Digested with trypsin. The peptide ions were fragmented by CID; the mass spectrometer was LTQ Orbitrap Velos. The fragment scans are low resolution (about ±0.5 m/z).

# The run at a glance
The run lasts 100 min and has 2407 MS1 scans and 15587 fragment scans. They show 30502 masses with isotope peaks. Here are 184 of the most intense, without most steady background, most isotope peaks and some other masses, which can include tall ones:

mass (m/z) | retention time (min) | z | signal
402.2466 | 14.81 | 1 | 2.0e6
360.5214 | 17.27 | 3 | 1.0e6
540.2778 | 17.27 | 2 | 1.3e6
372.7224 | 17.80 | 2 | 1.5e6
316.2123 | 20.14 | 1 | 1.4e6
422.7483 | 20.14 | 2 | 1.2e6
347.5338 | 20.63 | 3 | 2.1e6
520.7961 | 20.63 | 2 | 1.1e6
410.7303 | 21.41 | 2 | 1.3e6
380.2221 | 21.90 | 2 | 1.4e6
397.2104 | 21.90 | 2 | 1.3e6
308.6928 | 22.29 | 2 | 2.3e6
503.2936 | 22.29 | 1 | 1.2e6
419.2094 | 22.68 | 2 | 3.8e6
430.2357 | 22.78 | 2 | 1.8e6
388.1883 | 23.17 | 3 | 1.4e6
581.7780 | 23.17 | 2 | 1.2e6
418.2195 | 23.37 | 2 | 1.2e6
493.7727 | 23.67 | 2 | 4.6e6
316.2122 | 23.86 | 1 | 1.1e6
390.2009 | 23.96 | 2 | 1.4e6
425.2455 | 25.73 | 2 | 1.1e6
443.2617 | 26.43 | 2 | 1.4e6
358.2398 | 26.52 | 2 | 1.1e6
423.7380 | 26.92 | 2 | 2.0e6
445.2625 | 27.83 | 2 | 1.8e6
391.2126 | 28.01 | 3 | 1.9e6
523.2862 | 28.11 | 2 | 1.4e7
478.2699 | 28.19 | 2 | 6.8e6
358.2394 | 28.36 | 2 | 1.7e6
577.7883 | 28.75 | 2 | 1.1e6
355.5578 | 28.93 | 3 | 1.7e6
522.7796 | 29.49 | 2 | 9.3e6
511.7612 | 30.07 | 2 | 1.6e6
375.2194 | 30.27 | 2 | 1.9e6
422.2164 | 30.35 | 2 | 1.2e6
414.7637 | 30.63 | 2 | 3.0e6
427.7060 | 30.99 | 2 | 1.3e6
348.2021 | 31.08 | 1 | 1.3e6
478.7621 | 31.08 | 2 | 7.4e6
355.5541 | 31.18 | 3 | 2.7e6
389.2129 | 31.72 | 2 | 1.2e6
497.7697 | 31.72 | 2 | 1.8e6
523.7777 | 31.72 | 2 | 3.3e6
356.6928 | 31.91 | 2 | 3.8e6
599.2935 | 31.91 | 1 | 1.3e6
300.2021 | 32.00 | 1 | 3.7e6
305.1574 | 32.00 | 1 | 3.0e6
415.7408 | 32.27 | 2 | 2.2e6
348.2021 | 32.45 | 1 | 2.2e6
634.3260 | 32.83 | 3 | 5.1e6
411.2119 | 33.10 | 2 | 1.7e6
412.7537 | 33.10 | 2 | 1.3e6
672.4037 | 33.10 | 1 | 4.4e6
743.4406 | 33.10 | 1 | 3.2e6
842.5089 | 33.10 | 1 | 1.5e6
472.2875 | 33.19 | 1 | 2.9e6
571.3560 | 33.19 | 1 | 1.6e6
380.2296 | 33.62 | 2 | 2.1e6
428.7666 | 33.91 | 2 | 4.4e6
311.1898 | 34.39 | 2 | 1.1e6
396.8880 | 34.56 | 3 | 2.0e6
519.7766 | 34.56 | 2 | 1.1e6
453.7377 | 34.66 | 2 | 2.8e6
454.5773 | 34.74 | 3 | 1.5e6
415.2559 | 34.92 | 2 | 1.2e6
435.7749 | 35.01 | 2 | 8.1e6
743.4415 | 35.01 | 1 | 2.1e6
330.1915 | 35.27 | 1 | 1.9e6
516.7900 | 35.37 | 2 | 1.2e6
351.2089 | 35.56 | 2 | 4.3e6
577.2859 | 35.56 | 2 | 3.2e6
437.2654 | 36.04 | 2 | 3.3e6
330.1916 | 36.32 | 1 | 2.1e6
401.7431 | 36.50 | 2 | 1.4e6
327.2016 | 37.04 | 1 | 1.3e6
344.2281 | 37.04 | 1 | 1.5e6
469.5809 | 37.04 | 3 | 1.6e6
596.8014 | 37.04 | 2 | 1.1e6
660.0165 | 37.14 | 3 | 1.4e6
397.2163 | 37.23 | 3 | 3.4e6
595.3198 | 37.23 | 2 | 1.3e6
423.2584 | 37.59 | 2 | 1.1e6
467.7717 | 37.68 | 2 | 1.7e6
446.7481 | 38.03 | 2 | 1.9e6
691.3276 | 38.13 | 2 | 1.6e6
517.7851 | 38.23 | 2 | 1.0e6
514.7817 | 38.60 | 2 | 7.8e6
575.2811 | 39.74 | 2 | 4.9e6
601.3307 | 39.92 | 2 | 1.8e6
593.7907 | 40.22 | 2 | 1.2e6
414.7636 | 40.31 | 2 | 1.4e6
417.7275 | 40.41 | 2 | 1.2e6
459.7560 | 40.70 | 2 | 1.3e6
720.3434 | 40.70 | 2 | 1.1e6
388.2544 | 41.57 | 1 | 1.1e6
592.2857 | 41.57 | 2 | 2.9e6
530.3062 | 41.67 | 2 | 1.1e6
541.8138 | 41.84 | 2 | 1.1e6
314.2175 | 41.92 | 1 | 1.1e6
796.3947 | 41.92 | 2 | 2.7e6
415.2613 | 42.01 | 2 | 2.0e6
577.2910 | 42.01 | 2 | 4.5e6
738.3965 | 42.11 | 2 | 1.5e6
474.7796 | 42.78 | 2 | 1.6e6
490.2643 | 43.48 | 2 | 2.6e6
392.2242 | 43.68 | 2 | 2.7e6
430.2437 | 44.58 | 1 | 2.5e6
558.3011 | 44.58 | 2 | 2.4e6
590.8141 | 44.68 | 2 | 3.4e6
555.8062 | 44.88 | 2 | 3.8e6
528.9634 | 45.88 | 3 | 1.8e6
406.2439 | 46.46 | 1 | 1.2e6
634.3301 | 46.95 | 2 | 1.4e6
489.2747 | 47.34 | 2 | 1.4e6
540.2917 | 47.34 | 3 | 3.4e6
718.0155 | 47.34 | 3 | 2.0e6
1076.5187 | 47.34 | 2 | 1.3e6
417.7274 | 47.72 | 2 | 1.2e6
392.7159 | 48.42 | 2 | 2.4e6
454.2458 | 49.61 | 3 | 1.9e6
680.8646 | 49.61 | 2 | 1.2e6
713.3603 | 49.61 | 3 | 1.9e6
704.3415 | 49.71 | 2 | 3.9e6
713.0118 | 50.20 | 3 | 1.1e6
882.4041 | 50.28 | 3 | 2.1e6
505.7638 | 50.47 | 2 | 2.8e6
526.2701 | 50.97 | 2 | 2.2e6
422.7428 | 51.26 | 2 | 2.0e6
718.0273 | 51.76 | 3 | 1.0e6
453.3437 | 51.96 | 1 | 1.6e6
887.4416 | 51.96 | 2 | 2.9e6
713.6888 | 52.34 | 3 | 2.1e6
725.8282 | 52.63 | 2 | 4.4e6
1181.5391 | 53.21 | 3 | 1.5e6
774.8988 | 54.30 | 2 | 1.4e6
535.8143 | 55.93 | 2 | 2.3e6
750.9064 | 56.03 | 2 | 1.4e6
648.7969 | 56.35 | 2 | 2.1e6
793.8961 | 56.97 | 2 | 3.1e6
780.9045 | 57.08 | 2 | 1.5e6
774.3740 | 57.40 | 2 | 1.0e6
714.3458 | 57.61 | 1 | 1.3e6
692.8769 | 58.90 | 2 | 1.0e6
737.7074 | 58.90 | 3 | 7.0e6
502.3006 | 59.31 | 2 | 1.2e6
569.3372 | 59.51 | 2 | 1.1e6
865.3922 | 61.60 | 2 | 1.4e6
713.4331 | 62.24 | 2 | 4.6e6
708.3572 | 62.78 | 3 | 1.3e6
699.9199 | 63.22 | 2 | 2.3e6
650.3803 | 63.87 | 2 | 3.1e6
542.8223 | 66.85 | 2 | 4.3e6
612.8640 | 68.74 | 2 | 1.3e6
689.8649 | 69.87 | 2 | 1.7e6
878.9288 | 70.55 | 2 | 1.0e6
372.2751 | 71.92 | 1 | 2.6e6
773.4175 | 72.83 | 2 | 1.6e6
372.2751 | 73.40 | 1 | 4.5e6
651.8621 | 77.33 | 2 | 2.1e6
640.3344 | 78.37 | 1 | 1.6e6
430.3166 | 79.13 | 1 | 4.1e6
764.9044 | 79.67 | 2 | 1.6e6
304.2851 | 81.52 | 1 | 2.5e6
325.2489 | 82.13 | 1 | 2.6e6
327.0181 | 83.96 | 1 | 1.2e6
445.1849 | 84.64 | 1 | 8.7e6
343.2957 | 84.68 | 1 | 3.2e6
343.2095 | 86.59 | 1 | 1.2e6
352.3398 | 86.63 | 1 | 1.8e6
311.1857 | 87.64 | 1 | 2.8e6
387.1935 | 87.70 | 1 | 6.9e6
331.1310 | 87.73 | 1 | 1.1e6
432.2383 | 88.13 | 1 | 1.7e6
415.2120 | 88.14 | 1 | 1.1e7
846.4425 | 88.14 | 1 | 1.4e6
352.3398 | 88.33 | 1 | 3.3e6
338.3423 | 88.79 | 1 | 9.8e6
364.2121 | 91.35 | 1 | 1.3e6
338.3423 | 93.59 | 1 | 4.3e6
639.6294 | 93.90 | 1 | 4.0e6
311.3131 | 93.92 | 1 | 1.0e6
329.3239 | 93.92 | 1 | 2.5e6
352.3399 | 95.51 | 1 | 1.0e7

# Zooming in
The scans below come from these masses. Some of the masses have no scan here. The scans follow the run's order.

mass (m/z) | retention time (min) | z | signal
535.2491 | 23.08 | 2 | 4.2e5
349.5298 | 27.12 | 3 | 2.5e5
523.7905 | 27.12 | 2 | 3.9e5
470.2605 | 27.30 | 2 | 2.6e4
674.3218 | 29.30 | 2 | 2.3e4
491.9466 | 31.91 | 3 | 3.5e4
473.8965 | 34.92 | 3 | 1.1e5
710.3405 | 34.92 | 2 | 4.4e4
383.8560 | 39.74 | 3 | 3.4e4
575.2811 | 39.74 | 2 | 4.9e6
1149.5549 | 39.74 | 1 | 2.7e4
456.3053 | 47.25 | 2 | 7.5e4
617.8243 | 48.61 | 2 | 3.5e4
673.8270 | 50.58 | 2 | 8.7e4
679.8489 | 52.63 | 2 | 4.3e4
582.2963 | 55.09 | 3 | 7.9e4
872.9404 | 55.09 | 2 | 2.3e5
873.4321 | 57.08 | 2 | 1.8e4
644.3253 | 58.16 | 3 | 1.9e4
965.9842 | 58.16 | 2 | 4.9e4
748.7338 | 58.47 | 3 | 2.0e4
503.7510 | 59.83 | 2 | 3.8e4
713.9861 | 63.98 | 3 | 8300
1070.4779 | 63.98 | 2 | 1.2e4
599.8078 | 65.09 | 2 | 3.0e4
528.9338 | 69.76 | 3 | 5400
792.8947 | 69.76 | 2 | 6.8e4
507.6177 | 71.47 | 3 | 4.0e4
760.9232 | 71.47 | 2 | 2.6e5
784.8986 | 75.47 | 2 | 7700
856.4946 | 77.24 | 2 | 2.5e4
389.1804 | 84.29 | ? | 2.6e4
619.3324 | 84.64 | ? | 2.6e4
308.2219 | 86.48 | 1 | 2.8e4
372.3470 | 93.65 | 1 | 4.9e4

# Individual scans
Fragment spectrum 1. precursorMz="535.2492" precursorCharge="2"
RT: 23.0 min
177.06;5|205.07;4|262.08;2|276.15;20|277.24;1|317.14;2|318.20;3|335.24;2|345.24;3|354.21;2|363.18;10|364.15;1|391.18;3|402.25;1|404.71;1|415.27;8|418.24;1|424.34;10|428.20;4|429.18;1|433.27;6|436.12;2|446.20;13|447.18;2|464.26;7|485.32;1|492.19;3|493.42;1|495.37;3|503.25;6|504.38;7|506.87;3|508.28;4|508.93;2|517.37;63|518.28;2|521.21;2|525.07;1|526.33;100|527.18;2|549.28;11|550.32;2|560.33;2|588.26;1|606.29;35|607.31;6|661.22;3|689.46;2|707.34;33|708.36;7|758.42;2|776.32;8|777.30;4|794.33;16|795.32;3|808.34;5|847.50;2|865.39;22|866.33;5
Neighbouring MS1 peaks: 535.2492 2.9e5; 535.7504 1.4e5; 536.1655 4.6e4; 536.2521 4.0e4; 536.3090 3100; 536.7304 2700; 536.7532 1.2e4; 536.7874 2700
Likeliest peptide: GFGTTGGTDTR [confident, 99%]
Assigned peaks:
  177.06 a2
  205.07 b2
  276.15 y2
  335.24 a4
  363.18 b4
  364.15 b4 isotope
  391.18 y3
  424.34 y9-H2O 2+
  433.27 y9 2+
  446.20 b5-H2O
  447.18 b5-H2O isotope
  464.26 b5
  492.19 y4
  503.25 b6-H2O
  506.87 y10 2+
  521.21 b6
  526.33 precursor-H2O 2+
  549.28 y5
  550.32 y5 isotope
  606.29 y6
  607.31 y6 isotope
  661.22 b8-H2O
  707.34 y7
  708.36 y7 isotope
  776.32 b9-H2O
  777.30 b9-H2O isotope
  794.33 b9
  795.32 b9 isotope
  808.34 y8
  865.39 y9
  866.33 y9 isotope

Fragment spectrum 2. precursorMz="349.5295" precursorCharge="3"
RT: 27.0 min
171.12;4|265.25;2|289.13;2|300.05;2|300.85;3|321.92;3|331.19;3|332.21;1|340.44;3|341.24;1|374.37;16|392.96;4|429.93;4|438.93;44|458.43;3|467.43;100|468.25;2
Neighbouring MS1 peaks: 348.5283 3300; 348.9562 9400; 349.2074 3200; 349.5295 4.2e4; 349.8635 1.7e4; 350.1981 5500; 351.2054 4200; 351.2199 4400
Likeliest peptide: LGEFAPTRR [confident, 99%]
Assigned peaks:
  171.12 b2
  300.05 b3
  300.85 y5 2+
  331.19 y2
  374.37 y6 2+
  438.93 y7 2+
  467.43 y8 2+

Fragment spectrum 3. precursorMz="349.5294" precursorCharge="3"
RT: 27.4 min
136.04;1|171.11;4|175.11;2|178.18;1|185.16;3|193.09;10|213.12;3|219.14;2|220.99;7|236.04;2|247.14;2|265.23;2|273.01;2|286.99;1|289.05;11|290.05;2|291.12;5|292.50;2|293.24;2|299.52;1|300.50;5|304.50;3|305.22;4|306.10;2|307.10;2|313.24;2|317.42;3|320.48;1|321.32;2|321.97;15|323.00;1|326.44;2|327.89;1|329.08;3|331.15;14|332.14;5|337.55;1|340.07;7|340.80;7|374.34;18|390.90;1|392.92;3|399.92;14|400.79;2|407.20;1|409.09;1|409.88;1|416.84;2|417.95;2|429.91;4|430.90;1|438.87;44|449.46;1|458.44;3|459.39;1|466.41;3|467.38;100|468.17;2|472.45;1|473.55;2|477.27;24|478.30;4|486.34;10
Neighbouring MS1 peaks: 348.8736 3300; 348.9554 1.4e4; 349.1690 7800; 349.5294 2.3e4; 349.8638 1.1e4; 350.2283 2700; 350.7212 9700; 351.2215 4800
The same precursor as scan 2 and at about the same time. Shared peaks include scan 2's b2, y2, y6 2+, y7 2+ and y8 2+.
Likeliest peptide: LGEFAPTRR [fairly confident, 95%]
Assigned peaks:
  171.11 b2
  175.11 y1
  331.15 y2
  374.34 y6 2+
  438.87 y7 2+
  467.38 y8 2+

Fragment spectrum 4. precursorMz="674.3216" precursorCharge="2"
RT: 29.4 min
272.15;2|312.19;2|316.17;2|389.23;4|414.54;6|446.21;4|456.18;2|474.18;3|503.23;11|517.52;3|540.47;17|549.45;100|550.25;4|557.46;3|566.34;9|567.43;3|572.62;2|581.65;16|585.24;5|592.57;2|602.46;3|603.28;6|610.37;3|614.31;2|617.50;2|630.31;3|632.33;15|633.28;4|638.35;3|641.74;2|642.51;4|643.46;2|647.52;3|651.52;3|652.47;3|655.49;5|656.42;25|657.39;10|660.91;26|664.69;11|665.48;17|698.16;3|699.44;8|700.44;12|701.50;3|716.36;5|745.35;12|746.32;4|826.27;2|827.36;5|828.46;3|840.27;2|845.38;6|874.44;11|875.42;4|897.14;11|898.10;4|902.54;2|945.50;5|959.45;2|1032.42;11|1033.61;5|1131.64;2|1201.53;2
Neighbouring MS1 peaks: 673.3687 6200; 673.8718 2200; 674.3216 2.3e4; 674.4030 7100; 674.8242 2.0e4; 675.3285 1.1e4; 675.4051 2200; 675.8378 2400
Likeliest peptide: SEVSAEIEGGNQK [confident, 99%]
Assigned peaks:
  316.17 b3
  389.23 y3
  456.18 b5-H2O
  474.18 b5
  503.23 y5
  566.34 y11 2+
  585.24 b6-H2O
  603.28 b6
  614.31 y6-H2O
  632.33 y6
  633.28 y6 isotope
  665.48 precursor-H2O 2+
  716.36 b7
  745.35 y7
  746.32 y7 isotope
  827.36 b8-H2O
  828.46 b8-H2O isotope
  845.38 b8
  874.44 y8
  875.42 y8 isotope
  902.54 b9
  945.50 y9
  959.45 b10
  1032.42 y10
  1033.61 y10 isotope
  1131.64 y11
  1201.53 b12

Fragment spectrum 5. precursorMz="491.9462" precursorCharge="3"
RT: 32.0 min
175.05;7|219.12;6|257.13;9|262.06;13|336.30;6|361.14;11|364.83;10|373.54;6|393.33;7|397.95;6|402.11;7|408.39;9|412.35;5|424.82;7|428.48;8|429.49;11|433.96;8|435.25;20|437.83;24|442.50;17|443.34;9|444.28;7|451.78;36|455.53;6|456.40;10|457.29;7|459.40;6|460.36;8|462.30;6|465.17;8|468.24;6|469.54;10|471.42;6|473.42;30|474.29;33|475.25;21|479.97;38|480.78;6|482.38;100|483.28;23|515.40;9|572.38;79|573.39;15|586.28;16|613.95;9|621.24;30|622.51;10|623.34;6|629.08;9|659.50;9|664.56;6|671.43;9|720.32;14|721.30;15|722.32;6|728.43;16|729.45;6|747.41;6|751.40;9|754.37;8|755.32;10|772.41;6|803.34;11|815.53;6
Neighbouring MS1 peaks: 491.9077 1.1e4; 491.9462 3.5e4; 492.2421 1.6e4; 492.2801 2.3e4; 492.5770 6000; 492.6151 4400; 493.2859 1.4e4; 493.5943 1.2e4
Likeliest peptide: TKTEQASGVGALIAK [confident, 99%]
Assigned peaks:
  336.30 y7 2+
  364.83 y8 2+ or b7-H2O 2+
  402.11 b8 2+
  408.39 y9 2+
  451.78 b9 2+
  460.36 b4
  479.97 b10 2+
  515.40 y5
  572.38 y6 or y12 2+
  629.08 b13 2+
  659.50 b6
  664.56 b14 2+
  671.43 y7
  728.43 y8
  729.45 y8 isotope
  803.34 b8
  815.53 y9

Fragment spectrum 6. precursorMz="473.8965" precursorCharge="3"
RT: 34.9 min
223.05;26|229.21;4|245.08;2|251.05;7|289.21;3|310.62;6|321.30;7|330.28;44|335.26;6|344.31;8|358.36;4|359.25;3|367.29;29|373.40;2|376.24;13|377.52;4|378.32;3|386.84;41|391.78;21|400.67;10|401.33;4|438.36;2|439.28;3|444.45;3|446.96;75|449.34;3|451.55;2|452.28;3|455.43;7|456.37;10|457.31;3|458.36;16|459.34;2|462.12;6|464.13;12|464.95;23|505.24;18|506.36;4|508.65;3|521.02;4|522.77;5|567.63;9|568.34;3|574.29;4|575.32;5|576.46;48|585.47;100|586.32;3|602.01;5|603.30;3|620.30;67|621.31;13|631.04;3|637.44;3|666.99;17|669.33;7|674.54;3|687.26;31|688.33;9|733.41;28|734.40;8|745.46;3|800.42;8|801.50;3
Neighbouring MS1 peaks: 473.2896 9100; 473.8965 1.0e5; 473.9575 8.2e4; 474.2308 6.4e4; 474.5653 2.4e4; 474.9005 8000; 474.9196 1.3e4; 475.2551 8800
Likeliest peptide: SYEHGILDESAAK [confident, 99%]
Assigned peaks:
  223.05 a2
  251.05 b2
  289.21 y3
  310.62 y6 2+
  367.29 y7 2+
  376.24 y4
  391.78 b7-H2O 2+
  400.67 b7 2+
  452.28 y9 2+
  458.36 b8 2+
  505.24 y5
  506.36 y5 isotope
  522.77 b9 2+
  574.29 b5
  576.46 y11-H2O 2+
  585.47 y11 2+
  620.30 y6
  621.31 y6 isotope
  666.99 y12 2+
  669.33 b6-H2O
  687.26 b6
  688.33 b6 isotope
  733.41 y7
  734.40 y7 isotope
  800.42 b7
  801.50 b7 isotope

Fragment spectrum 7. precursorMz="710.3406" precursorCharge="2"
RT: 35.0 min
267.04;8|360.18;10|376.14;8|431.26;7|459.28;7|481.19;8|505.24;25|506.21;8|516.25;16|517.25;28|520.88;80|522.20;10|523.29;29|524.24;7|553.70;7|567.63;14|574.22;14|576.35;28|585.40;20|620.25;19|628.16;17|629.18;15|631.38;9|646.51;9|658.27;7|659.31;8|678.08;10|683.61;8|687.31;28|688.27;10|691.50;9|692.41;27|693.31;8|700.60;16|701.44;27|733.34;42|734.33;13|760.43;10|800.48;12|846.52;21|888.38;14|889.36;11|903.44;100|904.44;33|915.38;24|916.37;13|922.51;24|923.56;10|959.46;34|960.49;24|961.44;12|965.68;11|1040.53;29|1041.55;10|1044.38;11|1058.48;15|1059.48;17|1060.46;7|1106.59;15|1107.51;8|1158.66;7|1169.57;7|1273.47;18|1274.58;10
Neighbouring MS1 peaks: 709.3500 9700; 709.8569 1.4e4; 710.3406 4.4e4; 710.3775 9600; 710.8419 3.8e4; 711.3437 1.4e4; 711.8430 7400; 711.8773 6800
The same neutral mass as scan 6, in a different charge state and at about the same time. The peaks in common include that scan's b5, b6, b7, y4, y5, y6, y7 and y11 2+.
Likeliest peptide: SYEHGILDESAAK [confident, 99%]
Assigned peaks:
  376.14 y4
  505.24 y5
  506.21 y5 isotope
  517.25 b4
  520.88 y10 2+
  574.22 b5
  585.40 y11 2+
  620.25 y6
  659.31 a6
  687.31 b6
  688.27 b6 isotope
  701.44 precursor-H2O 2+
  733.34 y7
  734.33 y7 isotope
  800.48 b7
  846.52 y8
  903.44 y9
  904.44 y9 isotope
  915.38 b8
  916.37 b8 isotope
  1040.53 y10
  1041.55 y10 isotope
  1044.38 b9
  1169.57 y11
  1273.47 b12
  1274.58 b12 isotope

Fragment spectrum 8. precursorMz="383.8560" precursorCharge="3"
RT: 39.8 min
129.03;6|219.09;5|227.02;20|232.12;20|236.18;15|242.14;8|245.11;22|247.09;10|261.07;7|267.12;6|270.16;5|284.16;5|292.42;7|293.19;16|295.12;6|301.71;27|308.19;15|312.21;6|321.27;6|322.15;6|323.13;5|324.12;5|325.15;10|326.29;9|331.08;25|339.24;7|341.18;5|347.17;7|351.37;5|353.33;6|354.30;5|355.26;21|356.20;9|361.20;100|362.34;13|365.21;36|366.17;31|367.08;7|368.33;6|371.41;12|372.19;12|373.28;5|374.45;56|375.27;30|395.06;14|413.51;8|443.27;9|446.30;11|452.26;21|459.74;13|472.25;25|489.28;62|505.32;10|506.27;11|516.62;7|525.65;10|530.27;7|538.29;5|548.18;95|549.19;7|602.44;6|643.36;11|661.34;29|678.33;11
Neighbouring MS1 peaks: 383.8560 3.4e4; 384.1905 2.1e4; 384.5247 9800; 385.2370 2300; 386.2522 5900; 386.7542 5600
Likeliest peptide: VFDGELQEGR [confident, 99%]
Assigned peaks:
  219.09 a2
  232.12 y2
  245.11 y4 2+
  247.09 b2
  301.71 y5 2+
  361.20 y3
  362.34 y3 isotope
  395.06 y7 2+ or b7 2+
  452.26 y8 2+
  459.74 b8 2+
  472.25 y4-NH3
  489.28 y4
  525.65 y9 2+
  530.27 b5-H2O
  548.18 b5
  549.19 b5 isotope
  602.44 y5
  643.36 b6-H2O
  661.34 b6

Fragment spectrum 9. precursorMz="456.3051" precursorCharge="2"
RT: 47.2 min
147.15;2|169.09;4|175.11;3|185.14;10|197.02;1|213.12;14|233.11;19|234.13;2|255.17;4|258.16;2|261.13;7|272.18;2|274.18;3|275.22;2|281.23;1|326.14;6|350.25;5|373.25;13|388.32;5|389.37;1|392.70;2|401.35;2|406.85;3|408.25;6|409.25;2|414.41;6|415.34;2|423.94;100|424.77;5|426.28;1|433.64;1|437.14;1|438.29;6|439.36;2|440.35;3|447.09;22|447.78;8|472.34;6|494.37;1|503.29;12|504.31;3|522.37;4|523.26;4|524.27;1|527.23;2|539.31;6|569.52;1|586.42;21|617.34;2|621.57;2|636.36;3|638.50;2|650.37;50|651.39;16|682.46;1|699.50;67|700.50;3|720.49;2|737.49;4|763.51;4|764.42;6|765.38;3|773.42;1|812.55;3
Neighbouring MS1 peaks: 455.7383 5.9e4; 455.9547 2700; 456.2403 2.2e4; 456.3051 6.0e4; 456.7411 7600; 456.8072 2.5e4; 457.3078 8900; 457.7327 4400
Likeliest peptide: VLLNVVVR [confident, 99%]
Assigned peaks:
  175.11 y1
  185.14 a2
  213.12 b2
  274.18 y2
  326.14 b3
  350.25 y6 2+
  373.25 y3
  406.85 y7 2+
  440.35 b4
  447.09 precursor-H2O 2+
  472.34 y4
  522.37 b5-NH3
  539.31 b5
  586.42 y5
  638.50 b6
  699.50 y6
  700.50 y6 isotope
  737.49 b7
  812.55 y7

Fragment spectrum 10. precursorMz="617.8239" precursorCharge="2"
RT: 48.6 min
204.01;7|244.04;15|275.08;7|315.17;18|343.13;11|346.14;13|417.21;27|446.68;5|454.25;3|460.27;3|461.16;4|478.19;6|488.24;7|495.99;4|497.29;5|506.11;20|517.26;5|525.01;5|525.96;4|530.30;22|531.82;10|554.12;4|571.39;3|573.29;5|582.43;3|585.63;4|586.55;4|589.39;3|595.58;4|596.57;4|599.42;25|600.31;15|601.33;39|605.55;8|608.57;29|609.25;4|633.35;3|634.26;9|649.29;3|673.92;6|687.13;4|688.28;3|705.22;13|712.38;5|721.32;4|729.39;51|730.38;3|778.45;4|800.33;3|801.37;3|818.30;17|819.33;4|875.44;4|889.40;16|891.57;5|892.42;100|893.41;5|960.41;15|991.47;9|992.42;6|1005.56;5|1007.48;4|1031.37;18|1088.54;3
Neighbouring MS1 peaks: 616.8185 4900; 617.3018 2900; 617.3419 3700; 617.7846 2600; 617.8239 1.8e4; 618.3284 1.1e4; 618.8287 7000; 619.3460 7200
Likeliest peptide: AGDVYQALAAAGK [confident, 99%]
Assigned peaks:
  204.01 y2
  244.04 b3
  275.08 y3
  315.17 a4
  343.13 b4
  346.14 y4
  417.21 y5
  446.68 y9 2+
  478.19 a5
  488.24 b5-H2O
  506.11 b5
  530.30 y6
  601.33 y7
  608.57 precursor-H2O 2+
  634.26 b6
  705.22 b7
  712.38 y8-NH3
  729.39 y8
  730.38 y8 isotope
  800.33 b8-H2O
  818.30 b8
  819.33 b8 isotope
  875.44 y9-NH3
  889.40 b9
  892.42 y9
  893.41 y9 isotope
  960.41 b10
  991.47 y10
  992.42 y10 isotope
  1031.37 b11

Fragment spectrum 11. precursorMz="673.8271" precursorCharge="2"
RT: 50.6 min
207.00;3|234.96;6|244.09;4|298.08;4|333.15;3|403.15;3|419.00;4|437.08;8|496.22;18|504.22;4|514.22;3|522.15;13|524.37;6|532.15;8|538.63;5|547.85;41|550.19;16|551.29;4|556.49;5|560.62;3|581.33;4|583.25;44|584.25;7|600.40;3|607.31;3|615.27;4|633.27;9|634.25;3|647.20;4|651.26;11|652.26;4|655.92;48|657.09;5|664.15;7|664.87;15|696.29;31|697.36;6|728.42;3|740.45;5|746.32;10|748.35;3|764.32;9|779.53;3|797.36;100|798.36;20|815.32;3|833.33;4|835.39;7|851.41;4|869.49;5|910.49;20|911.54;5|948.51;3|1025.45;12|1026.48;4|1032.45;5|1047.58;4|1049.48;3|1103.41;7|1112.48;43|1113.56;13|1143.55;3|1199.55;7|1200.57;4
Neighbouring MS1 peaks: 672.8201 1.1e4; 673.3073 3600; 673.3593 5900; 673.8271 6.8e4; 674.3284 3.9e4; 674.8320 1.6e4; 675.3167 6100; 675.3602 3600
Likeliest peptide: FSSDITLSYEGK [confident, 99%]
Assigned peaks:
  207.00 a2
  234.96 b2
  333.15 y3
  437.08 b4
  496.22 y4
  522.15 a5
  532.15 b5-H2O
  547.85 y10-H2O 2+
  550.19 b5
  551.29 b5 isotope
  583.25 y5
  584.25 y5 isotope
  600.40 y11 2+
  633.27 b6-H2O
  634.25 b6-H2O isotope
  651.26 b6
  652.26 b6 isotope
  664.87 precursor-H2O 2+
  696.29 y6
  697.36 y6 isotope
  746.32 b7-H2O
  764.32 b7
  797.36 y7
  798.36 y7 isotope
  833.33 b8-H2O
  851.41 b8
  910.49 y8
  911.54 y8 isotope
  1025.45 y9
  1026.48 y9 isotope
  1112.48 y10
  1113.56 y10 isotope
  1143.55 b10
  1199.55 y11

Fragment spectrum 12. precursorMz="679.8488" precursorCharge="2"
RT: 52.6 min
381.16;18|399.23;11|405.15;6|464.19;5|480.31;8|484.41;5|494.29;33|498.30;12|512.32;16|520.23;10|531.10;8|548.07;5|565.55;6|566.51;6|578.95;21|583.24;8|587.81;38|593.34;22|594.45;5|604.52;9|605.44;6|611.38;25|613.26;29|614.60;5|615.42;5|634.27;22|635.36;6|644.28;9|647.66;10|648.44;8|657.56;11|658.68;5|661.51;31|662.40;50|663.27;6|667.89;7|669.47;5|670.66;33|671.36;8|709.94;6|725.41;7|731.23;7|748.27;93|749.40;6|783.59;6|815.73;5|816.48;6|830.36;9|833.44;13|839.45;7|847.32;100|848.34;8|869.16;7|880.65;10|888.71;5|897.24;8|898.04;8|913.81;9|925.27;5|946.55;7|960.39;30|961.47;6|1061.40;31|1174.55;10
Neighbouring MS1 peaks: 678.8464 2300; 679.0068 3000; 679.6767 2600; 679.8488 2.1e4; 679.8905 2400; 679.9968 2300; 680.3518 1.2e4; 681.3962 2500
Likeliest peptide: AILTLVNNDDRD [confident, 99%]
Assigned peaks:
  381.16 b4-H2O
  399.23 b4
  405.15 y3
  484.41 a5
  494.29 b5-H2O
  512.32 b5
  520.23 y4
  578.95 y10-H2O 2+
  587.81 y10 2+
  593.34 b6-H2O
  594.45 b6-H2O isotope
  611.38 b6
  613.26 b11 2+
  634.27 y5
  635.36 y5 isotope
  644.28 y11 2+
  670.66 precursor-H2O 2+
  725.41 b7
  731.23 y6-NH3
  748.27 y6
  749.40 y6 isotope
  830.36 y7-NH3
  839.45 b8
  847.32 y7
  848.34 y7 isotope
  960.39 y8
  961.47 y8 isotope
  1061.40 y9
  1174.55 y10

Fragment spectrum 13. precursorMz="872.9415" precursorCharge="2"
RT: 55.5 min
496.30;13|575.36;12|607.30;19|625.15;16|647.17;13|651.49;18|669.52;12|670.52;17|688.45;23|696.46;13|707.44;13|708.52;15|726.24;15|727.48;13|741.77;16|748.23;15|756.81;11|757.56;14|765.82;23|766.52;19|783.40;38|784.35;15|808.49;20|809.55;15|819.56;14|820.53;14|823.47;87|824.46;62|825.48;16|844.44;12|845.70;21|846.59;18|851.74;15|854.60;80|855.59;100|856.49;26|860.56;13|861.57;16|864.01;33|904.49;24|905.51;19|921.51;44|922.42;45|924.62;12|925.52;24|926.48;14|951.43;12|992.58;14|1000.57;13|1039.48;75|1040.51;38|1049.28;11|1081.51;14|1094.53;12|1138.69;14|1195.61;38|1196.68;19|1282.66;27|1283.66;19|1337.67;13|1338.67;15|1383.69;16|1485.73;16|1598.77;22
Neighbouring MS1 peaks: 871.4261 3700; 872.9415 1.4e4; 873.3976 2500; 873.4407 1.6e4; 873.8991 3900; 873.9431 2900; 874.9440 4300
Likeliest peptide: ITFTSGVNAASAEFTTK [confident, 99%]
Assigned peaks:
  496.30 y4
  607.30 b6
  688.45 b7-H2O
  696.46 y6
  783.40 y7
  784.35 y7 isotope
  820.53 b8
  854.60 y8
  864.01 precursor-H2O 2+
  925.52 y9
  926.48 y9 isotope
  1039.48 y10
  1040.51 y10 isotope
  1138.69 y11
  1195.61 y12
  1196.68 y12 isotope
  1282.66 y13
  1283.66 y13 isotope
  1383.69 y14
  1598.77 b16

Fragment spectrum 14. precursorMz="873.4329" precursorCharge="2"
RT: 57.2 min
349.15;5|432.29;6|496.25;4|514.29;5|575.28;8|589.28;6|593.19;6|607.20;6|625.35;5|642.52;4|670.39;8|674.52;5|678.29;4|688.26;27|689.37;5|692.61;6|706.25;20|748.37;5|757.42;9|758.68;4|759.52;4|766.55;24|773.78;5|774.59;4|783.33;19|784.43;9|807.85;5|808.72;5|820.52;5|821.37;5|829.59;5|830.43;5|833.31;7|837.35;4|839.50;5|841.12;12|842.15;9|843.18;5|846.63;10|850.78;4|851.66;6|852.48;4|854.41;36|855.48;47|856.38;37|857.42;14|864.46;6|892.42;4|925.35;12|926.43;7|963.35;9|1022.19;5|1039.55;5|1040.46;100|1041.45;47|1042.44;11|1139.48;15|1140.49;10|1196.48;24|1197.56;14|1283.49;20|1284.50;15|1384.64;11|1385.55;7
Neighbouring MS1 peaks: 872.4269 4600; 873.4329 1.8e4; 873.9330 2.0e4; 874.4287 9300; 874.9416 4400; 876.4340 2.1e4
Against scan 13, this peptide measures about 0.98 Da heavier. The peaks in common include that scan's y4, y7, y8 and y9.
Likeliest peptide: ITFTSGVN(deam)AASAEFTTK [fairly confident, 95%]
Assigned peaks:
  349.15 y3
  496.25 y4
  589.28 b6-H2O
  625.35 y5
  688.26 b7-H2O
  689.37 b7-H2O isotope
  706.25 b7
  757.42 y15-H2O 2+
  766.55 y15 2+
  783.33 y7
  784.43 y7 isotope
  821.37 b8
  837.35 y8-NH3
  854.41 y8
  892.42 b9
  925.35 y9
  926.43 y9 isotope
  963.35 b10
  1040.46 y10
  1041.45 y10 isotope
  1139.48 y11
  1140.49 y11 isotope
  1196.48 y12
  1197.56 y12 isotope
  1283.49 y13
  1284.50 y13 isotope
  1384.64 y14
  1385.55 y14 isotope

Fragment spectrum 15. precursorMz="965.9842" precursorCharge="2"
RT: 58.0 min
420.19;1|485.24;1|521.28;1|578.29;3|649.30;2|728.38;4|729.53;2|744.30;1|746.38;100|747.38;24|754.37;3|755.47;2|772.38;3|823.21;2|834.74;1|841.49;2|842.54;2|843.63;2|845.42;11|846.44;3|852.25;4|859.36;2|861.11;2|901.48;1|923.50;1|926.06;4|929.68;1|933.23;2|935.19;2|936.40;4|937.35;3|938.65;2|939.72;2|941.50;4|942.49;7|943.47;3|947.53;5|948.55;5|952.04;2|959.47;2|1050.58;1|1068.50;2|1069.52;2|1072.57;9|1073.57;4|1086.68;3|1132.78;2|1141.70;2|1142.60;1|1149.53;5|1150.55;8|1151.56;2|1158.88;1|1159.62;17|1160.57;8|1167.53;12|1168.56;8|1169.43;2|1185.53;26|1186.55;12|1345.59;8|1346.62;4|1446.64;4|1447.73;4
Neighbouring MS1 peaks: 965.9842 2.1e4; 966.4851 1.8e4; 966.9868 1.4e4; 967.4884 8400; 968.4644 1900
Likeliest peptide: LDAGQTWSINVPAGTTSGR [confident, 99%]
Assigned peaks:
  420.19 y4
  521.28 y5
  578.29 y6
  649.30 y7
  728.38 y8-H2O
  729.53 y8-H2O isotope
  746.38 y8
  747.38 y8 isotope
  754.37 b7-H2O
  772.38 b7
  845.42 y9
  846.44 y9 isotope
  941.50 y10-H2O
  942.49 y10-NH3
  943.47 y10-NH3 isotope
  1068.50 b10-H2O
  1069.52 b10-NH3
  1072.57 y11
  1073.57 y11 isotope
  1159.62 y12
  1160.57 y12 isotope
  1167.53 b11-H2O
  1185.53 b11
  1186.55 b11 isotope
  1345.59 y13
  1346.62 y13 isotope
  1446.64 y14
  1447.73 y14 isotope

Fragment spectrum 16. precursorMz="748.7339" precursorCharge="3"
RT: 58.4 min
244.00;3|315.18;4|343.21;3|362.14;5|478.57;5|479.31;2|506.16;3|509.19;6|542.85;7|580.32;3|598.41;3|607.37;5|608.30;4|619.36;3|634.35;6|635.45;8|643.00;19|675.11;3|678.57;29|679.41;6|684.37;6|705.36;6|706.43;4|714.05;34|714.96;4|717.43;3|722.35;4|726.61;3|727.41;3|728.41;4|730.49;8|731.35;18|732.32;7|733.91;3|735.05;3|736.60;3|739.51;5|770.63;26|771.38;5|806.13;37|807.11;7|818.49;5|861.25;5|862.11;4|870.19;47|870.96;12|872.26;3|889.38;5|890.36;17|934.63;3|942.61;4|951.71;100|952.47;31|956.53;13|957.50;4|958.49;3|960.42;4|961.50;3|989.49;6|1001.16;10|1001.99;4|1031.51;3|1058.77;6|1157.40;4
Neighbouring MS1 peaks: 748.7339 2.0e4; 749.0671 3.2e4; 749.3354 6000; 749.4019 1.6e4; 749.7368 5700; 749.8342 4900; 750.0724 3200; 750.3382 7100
Likeliest peptide: AGDVYQALAAAEKPQTVAEIAK [confident, 99%]
Assigned peaks:
  244.00 b3
  343.21 b4
  506.16 b5
  607.37 y11 2+
  634.35 b6
  643.00 y12 2+
  678.57 y13 2+
  705.36 b7
  714.05 y14 2+
  731.35 y7
  732.32 y7 isotope
  770.63 y15 2+
  806.13 y16 2+
  818.49 b8
  870.19 y17 2+
  889.38 b9
  951.71 y18 2+
  956.53 y9
  960.42 b10
  961.50 b10 isotope
  1001.16 y19 2+
  1031.51 b11
  1058.77 y20 2+

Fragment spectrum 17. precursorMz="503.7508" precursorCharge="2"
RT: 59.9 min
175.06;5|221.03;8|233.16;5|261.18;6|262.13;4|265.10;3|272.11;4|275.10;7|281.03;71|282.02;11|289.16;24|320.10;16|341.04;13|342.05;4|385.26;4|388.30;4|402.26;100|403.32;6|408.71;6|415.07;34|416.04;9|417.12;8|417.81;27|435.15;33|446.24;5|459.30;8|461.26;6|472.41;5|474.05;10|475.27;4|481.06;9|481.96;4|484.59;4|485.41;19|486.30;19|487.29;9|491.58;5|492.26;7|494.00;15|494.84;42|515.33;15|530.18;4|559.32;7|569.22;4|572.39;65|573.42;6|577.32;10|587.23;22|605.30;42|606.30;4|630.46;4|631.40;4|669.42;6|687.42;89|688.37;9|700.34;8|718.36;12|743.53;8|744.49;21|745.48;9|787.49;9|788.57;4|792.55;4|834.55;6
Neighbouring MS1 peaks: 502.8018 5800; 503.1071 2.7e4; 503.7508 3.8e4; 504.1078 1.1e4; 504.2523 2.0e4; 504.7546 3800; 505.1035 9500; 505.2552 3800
Likeliest peptide: DGFDGILNR [confident, 99%]
Assigned peaks:
  175.06 y1
  272.11 y2-NH3
  289.16 y2
  320.10 b3
  385.26 y3-NH3
  402.26 y3
  403.32 y3 isotope
  417.81 y7 2+
  435.15 b4
  446.24 y8 2+
  492.26 b5
  494.84 precursor-H2O 2+
  515.33 y4
  572.39 y5
  573.42 y5 isotope
  577.32 a6
  587.23 b6-H2O
  605.30 b6
  606.30 b6 isotope
  669.42 y6-H2O
  687.42 y6
  688.37 y6 isotope
  700.34 b7-H2O
  718.36 b7
  834.55 y7

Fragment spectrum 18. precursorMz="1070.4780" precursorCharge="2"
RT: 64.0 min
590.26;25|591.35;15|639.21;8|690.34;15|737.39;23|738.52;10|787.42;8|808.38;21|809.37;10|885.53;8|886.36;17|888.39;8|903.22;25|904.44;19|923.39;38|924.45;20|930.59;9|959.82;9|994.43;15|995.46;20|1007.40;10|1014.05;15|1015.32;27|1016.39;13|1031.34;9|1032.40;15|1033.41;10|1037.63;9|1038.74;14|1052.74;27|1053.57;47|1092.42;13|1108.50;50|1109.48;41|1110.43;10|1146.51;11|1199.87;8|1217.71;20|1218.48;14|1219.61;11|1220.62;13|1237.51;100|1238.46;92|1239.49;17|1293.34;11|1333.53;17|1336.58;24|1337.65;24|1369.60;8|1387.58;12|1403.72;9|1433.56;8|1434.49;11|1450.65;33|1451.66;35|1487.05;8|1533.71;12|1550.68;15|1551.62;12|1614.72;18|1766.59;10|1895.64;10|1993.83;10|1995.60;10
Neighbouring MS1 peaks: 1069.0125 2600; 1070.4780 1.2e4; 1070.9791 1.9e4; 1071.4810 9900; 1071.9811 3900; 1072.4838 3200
Likeliest peptide: FDYTYNVENADAFSQEVK [confident, 99%]
Assigned peaks:
  590.26 y5
  690.34 b5
  737.39 y6
  738.52 y6 isotope
  808.38 y7
  809.37 y7 isotope
  886.36 b7-NH3
  903.22 b7
  923.39 y8
  924.45 y8 isotope
  994.43 y9
  1015.32 b8-NH3
  1016.39 b8-NH3 isotope
  1032.40 b8
  1033.41 b8 isotope
  1108.50 y10
  1109.48 y10 isotope
  1146.51 b9
  1237.51 y11
  1238.46 y11 isotope
  1336.58 y12
  1337.65 y12 isotope
  1433.56 y13-NH3
  1450.65 y13
  1451.66 y13 isotope
  1550.68 b13
  1551.62 b13 isotope
  1993.83 b17

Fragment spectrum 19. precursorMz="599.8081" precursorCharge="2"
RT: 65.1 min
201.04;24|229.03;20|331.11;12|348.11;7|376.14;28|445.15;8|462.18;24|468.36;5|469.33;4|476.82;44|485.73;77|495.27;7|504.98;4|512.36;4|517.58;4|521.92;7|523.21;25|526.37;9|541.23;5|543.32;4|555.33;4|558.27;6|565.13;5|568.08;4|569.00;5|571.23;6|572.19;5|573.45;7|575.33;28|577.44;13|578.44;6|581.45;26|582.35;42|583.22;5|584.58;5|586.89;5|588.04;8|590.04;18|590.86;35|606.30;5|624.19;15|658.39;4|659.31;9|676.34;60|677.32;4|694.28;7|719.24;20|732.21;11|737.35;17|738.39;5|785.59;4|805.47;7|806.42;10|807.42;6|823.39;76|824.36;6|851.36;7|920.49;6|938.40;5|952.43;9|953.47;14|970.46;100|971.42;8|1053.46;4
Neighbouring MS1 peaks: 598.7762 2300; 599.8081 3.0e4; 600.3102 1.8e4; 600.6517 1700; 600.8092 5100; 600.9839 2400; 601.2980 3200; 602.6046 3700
Likeliest peptide: DIFFTINSNK [confident, 99%]
Assigned peaks:
  201.04 a2
  229.03 b2
  331.11 y3-NH3
  376.14 b3
  445.15 y4-NH3
  462.18 y4
  476.82 y8-H2O 2+
  485.73 y8 2+
  495.27 a4
  523.21 b4
  558.27 y5-NH3
  575.33 y5
  590.86 precursor-H2O 2+
  606.30 b5-H2O
  624.19 b5
  658.39 y6-H2O
  659.31 y6-NH3
  676.34 y6
  677.32 y6 isotope
  719.24 b6-H2O
  737.35 b6
  738.39 b6 isotope
  805.47 y7-H2O
  806.42 y7-NH3
  807.42 y7-NH3 isotope
  823.39 y7
  824.36 y7 isotope
  851.36 b7
  920.49 b8-H2O
  938.40 b8
  952.43 y8-H2O
  953.47 y8-NH3
  970.46 y8
  971.42 y8 isotope

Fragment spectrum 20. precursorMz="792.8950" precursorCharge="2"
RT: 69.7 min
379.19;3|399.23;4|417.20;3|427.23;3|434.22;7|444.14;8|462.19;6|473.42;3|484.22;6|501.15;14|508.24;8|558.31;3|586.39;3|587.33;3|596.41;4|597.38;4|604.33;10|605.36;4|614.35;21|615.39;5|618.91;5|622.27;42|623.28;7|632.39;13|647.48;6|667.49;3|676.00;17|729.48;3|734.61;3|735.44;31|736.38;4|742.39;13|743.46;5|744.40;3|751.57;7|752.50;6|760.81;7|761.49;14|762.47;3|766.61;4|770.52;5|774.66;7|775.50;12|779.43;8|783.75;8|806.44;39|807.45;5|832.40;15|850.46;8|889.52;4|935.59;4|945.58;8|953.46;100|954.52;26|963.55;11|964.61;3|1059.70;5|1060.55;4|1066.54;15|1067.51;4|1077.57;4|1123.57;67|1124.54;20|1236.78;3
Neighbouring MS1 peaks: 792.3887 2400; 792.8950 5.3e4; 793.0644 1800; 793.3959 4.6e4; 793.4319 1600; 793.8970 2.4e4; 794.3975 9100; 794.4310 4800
Likeliest peptide: SFGGIGIFAINEM(ox)GR [confident, 99%]
Assigned peaks:
  379.19 y3
  434.22 a5
  444.14 b5-H2O
  462.19 b5
  501.15 b6-H2O
  508.24 y4
  604.33 a7 or y5-H2O
  614.35 b7-H2O
  615.39 b7-H2O isotope
  618.91 y11 2+
  622.27 y5
  623.28 y5 isotope
  632.39 b7
  676.00 y13 2+
  735.44 y6
  736.38 y6 isotope
  761.49 b8-H2O
  762.47 b8-H2O isotope
  779.43 b8
  806.44 y7
  807.45 y7 isotope
  832.40 b9-H2O
  850.46 b9
  945.58 b10-H2O
  953.46 y8
  954.52 y8 isotope
  963.55 b10
  964.61 b10 isotope
  1066.54 y9
  1067.51 y9 isotope
  1077.57 b11
  1123.57 y10
  1124.54 y10 isotope
  1236.78 y11

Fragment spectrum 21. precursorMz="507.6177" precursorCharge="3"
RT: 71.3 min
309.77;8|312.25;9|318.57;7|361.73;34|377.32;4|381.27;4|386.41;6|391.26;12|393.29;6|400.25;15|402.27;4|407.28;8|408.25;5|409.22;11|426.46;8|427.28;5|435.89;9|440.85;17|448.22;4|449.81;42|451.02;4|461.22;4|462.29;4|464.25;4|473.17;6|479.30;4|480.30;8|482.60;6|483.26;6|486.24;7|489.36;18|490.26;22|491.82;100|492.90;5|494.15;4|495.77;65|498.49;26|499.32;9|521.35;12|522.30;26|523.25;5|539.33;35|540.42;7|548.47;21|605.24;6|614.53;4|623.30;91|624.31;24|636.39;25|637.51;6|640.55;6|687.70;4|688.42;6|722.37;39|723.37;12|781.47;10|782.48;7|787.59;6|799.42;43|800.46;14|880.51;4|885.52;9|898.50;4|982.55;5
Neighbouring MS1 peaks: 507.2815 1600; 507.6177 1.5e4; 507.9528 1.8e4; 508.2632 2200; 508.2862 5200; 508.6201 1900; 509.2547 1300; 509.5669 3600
Likeliest peptide: QIALLPYVTDLM(ox)K [confident, 99%]
Assigned peaks:
  312.25 y5 2+
  361.73 y6 2+
  391.26 b7-H2O 2+
  400.25 b7 2+
  407.28 y3
  409.22 b4-NH3
  440.85 b8-H2O 2+
  449.81 b8 2+
  491.82 y8 2+
  521.35 b5-H2O
  522.30 y4
  523.25 y4 isotope
  539.33 b5
  540.42 b5 isotope
  548.47 y9 2+
  623.30 y5
  624.31 y5 isotope
  636.39 b6
  637.51 b6 isotope
  640.55 y11 2+
  722.37 y6
  723.37 y6 isotope
  781.47 b7-H2O
  799.42 b7
  800.46 b7 isotope
  880.51 b8-H2O
  885.52 y7
  898.50 b8

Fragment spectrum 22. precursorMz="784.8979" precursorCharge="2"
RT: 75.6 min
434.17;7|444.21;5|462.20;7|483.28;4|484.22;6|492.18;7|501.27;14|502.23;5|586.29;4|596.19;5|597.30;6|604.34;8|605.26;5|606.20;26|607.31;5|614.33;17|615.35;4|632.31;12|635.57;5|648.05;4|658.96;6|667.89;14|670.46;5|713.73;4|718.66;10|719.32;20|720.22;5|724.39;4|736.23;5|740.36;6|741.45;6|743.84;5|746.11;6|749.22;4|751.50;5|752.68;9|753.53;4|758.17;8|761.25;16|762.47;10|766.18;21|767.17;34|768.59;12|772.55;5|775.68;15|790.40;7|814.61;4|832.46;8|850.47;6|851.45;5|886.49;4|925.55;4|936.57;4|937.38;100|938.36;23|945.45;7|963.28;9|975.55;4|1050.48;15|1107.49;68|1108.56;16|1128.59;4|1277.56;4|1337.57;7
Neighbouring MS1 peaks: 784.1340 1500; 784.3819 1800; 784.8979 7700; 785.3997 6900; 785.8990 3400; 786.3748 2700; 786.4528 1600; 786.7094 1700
Relative to scan 20, this peptide measures about 15.99 Da lighter. Recurring here: that scan's b5, b7 and b9. Shifted by that mass: that scan's y4 to 492.18, y5 to 606.20, y6 to 719.32, y7 to 790.40, y8 to 937.38.
Likeliest peptide: SFGGIGIFAINEMGR [confident, 99%]
Assigned peaks:
  434.17 a5
  444.21 b5-H2O
  462.20 b5
  492.18 y4
  501.27 b6-H2O
  502.23 b6-H2O isotope
  606.20 y5
  607.31 y5 isotope
  614.33 b7-H2O
  615.35 b7-H2O isotope
  632.31 b7
  667.89 y13 2+
  719.32 y6
  720.22 y6 isotope
  761.25 b8-H2O
  775.68 precursor-H2O 2+
  790.40 y7
  832.46 b9-H2O
  850.47 b9
  937.38 y8
  938.36 y8 isotope
  945.45 b10-H2O
  1050.48 y9
  1107.49 y10
  1108.56 y10 isotope
  1277.56 y12
  1337.57 b13

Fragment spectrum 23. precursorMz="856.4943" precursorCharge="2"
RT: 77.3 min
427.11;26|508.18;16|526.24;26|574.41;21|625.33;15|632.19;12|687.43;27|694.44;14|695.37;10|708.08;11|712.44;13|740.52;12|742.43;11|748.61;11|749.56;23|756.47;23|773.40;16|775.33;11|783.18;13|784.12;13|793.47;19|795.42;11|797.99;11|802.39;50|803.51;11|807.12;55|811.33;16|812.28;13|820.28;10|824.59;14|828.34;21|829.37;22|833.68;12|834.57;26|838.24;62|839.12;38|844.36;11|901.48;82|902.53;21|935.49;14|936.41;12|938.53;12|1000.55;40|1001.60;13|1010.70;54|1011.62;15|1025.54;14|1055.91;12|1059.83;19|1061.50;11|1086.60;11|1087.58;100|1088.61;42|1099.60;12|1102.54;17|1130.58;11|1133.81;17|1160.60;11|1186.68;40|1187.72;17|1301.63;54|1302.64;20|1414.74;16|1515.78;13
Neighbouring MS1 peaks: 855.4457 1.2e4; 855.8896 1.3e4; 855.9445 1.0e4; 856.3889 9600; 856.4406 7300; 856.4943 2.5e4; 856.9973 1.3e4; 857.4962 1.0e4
Likeliest peptide: VPTLDVSVVDLTVNLK [confident, 99%]
Assigned peaks:
  508.18 b5-H2O
  526.24 b5
  574.41 y5
  625.33 b6
  687.43 y6
  708.08 y13 2+
  712.44 b7
  793.47 b8-H2O
  802.39 y7
  803.51 y7 isotope
  807.12 y15 2+
  811.33 b8
  901.48 y8
  902.53 y8 isotope
  1000.55 y9
  1001.60 y9 isotope
  1025.54 b10
  1087.58 y10
  1088.61 y10 isotope
  1186.68 y11
  1187.72 y11 isotope
  1301.63 y12
  1302.64 y12 isotope
  1414.74 y13
  1515.78 y14

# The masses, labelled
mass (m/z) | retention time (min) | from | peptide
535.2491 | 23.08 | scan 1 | GFGTTGGTDTR
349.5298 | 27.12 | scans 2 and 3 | LGEFAPTRR
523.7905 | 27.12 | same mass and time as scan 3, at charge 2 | LGEFAPTRR
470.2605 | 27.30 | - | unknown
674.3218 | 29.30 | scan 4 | SEVSAEIEGGNQK
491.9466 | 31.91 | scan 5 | TKTEQASGVGALIAK
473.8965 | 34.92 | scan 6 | SYEHGILDESAAK
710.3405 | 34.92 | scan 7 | SYEHGILDESAAK
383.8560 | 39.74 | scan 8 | VFDGELQEGR
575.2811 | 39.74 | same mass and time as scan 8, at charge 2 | VFDGELQEGR
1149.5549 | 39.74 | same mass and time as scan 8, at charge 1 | VFDGELQEGR
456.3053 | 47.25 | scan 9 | VLLNVVVR
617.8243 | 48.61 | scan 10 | AGDVYQALAAAGK
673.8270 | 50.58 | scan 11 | FSSDITLSYEGK
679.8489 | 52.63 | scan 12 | AILTLVNNDDRD
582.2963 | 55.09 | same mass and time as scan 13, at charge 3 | ITFTSGVNAASAEFTTK
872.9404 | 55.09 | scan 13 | ITFTSGVNAASAEFTTK
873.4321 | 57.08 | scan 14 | ITFTSGVN(deam)AASAEFTTK
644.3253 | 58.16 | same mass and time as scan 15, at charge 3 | LDAGQTWSINVPAGTTSGR
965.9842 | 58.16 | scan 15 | LDAGQTWSINVPAGTTSGR
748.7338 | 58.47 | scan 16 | AGDVYQALAAAEKPQTVAEIAK
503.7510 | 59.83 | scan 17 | DGFDGILNR
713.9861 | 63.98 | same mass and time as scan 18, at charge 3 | FDYTYNVENADAFSQEVK
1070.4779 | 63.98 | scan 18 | FDYTYNVENADAFSQEVK
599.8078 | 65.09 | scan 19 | DIFFTINSNK
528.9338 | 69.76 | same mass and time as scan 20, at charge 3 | SFGGIGIFAINEM(ox)GR
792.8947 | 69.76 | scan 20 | SFGGIGIFAINEM(ox)GR
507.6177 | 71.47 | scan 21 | QIALLPYVTDLM(ox)K
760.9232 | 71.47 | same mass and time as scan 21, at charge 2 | QIALLPYVTDLM(ox)K
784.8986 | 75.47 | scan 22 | SFGGIGIFAINEMGR
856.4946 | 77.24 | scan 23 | VPTLDVSVVDLTVNLK
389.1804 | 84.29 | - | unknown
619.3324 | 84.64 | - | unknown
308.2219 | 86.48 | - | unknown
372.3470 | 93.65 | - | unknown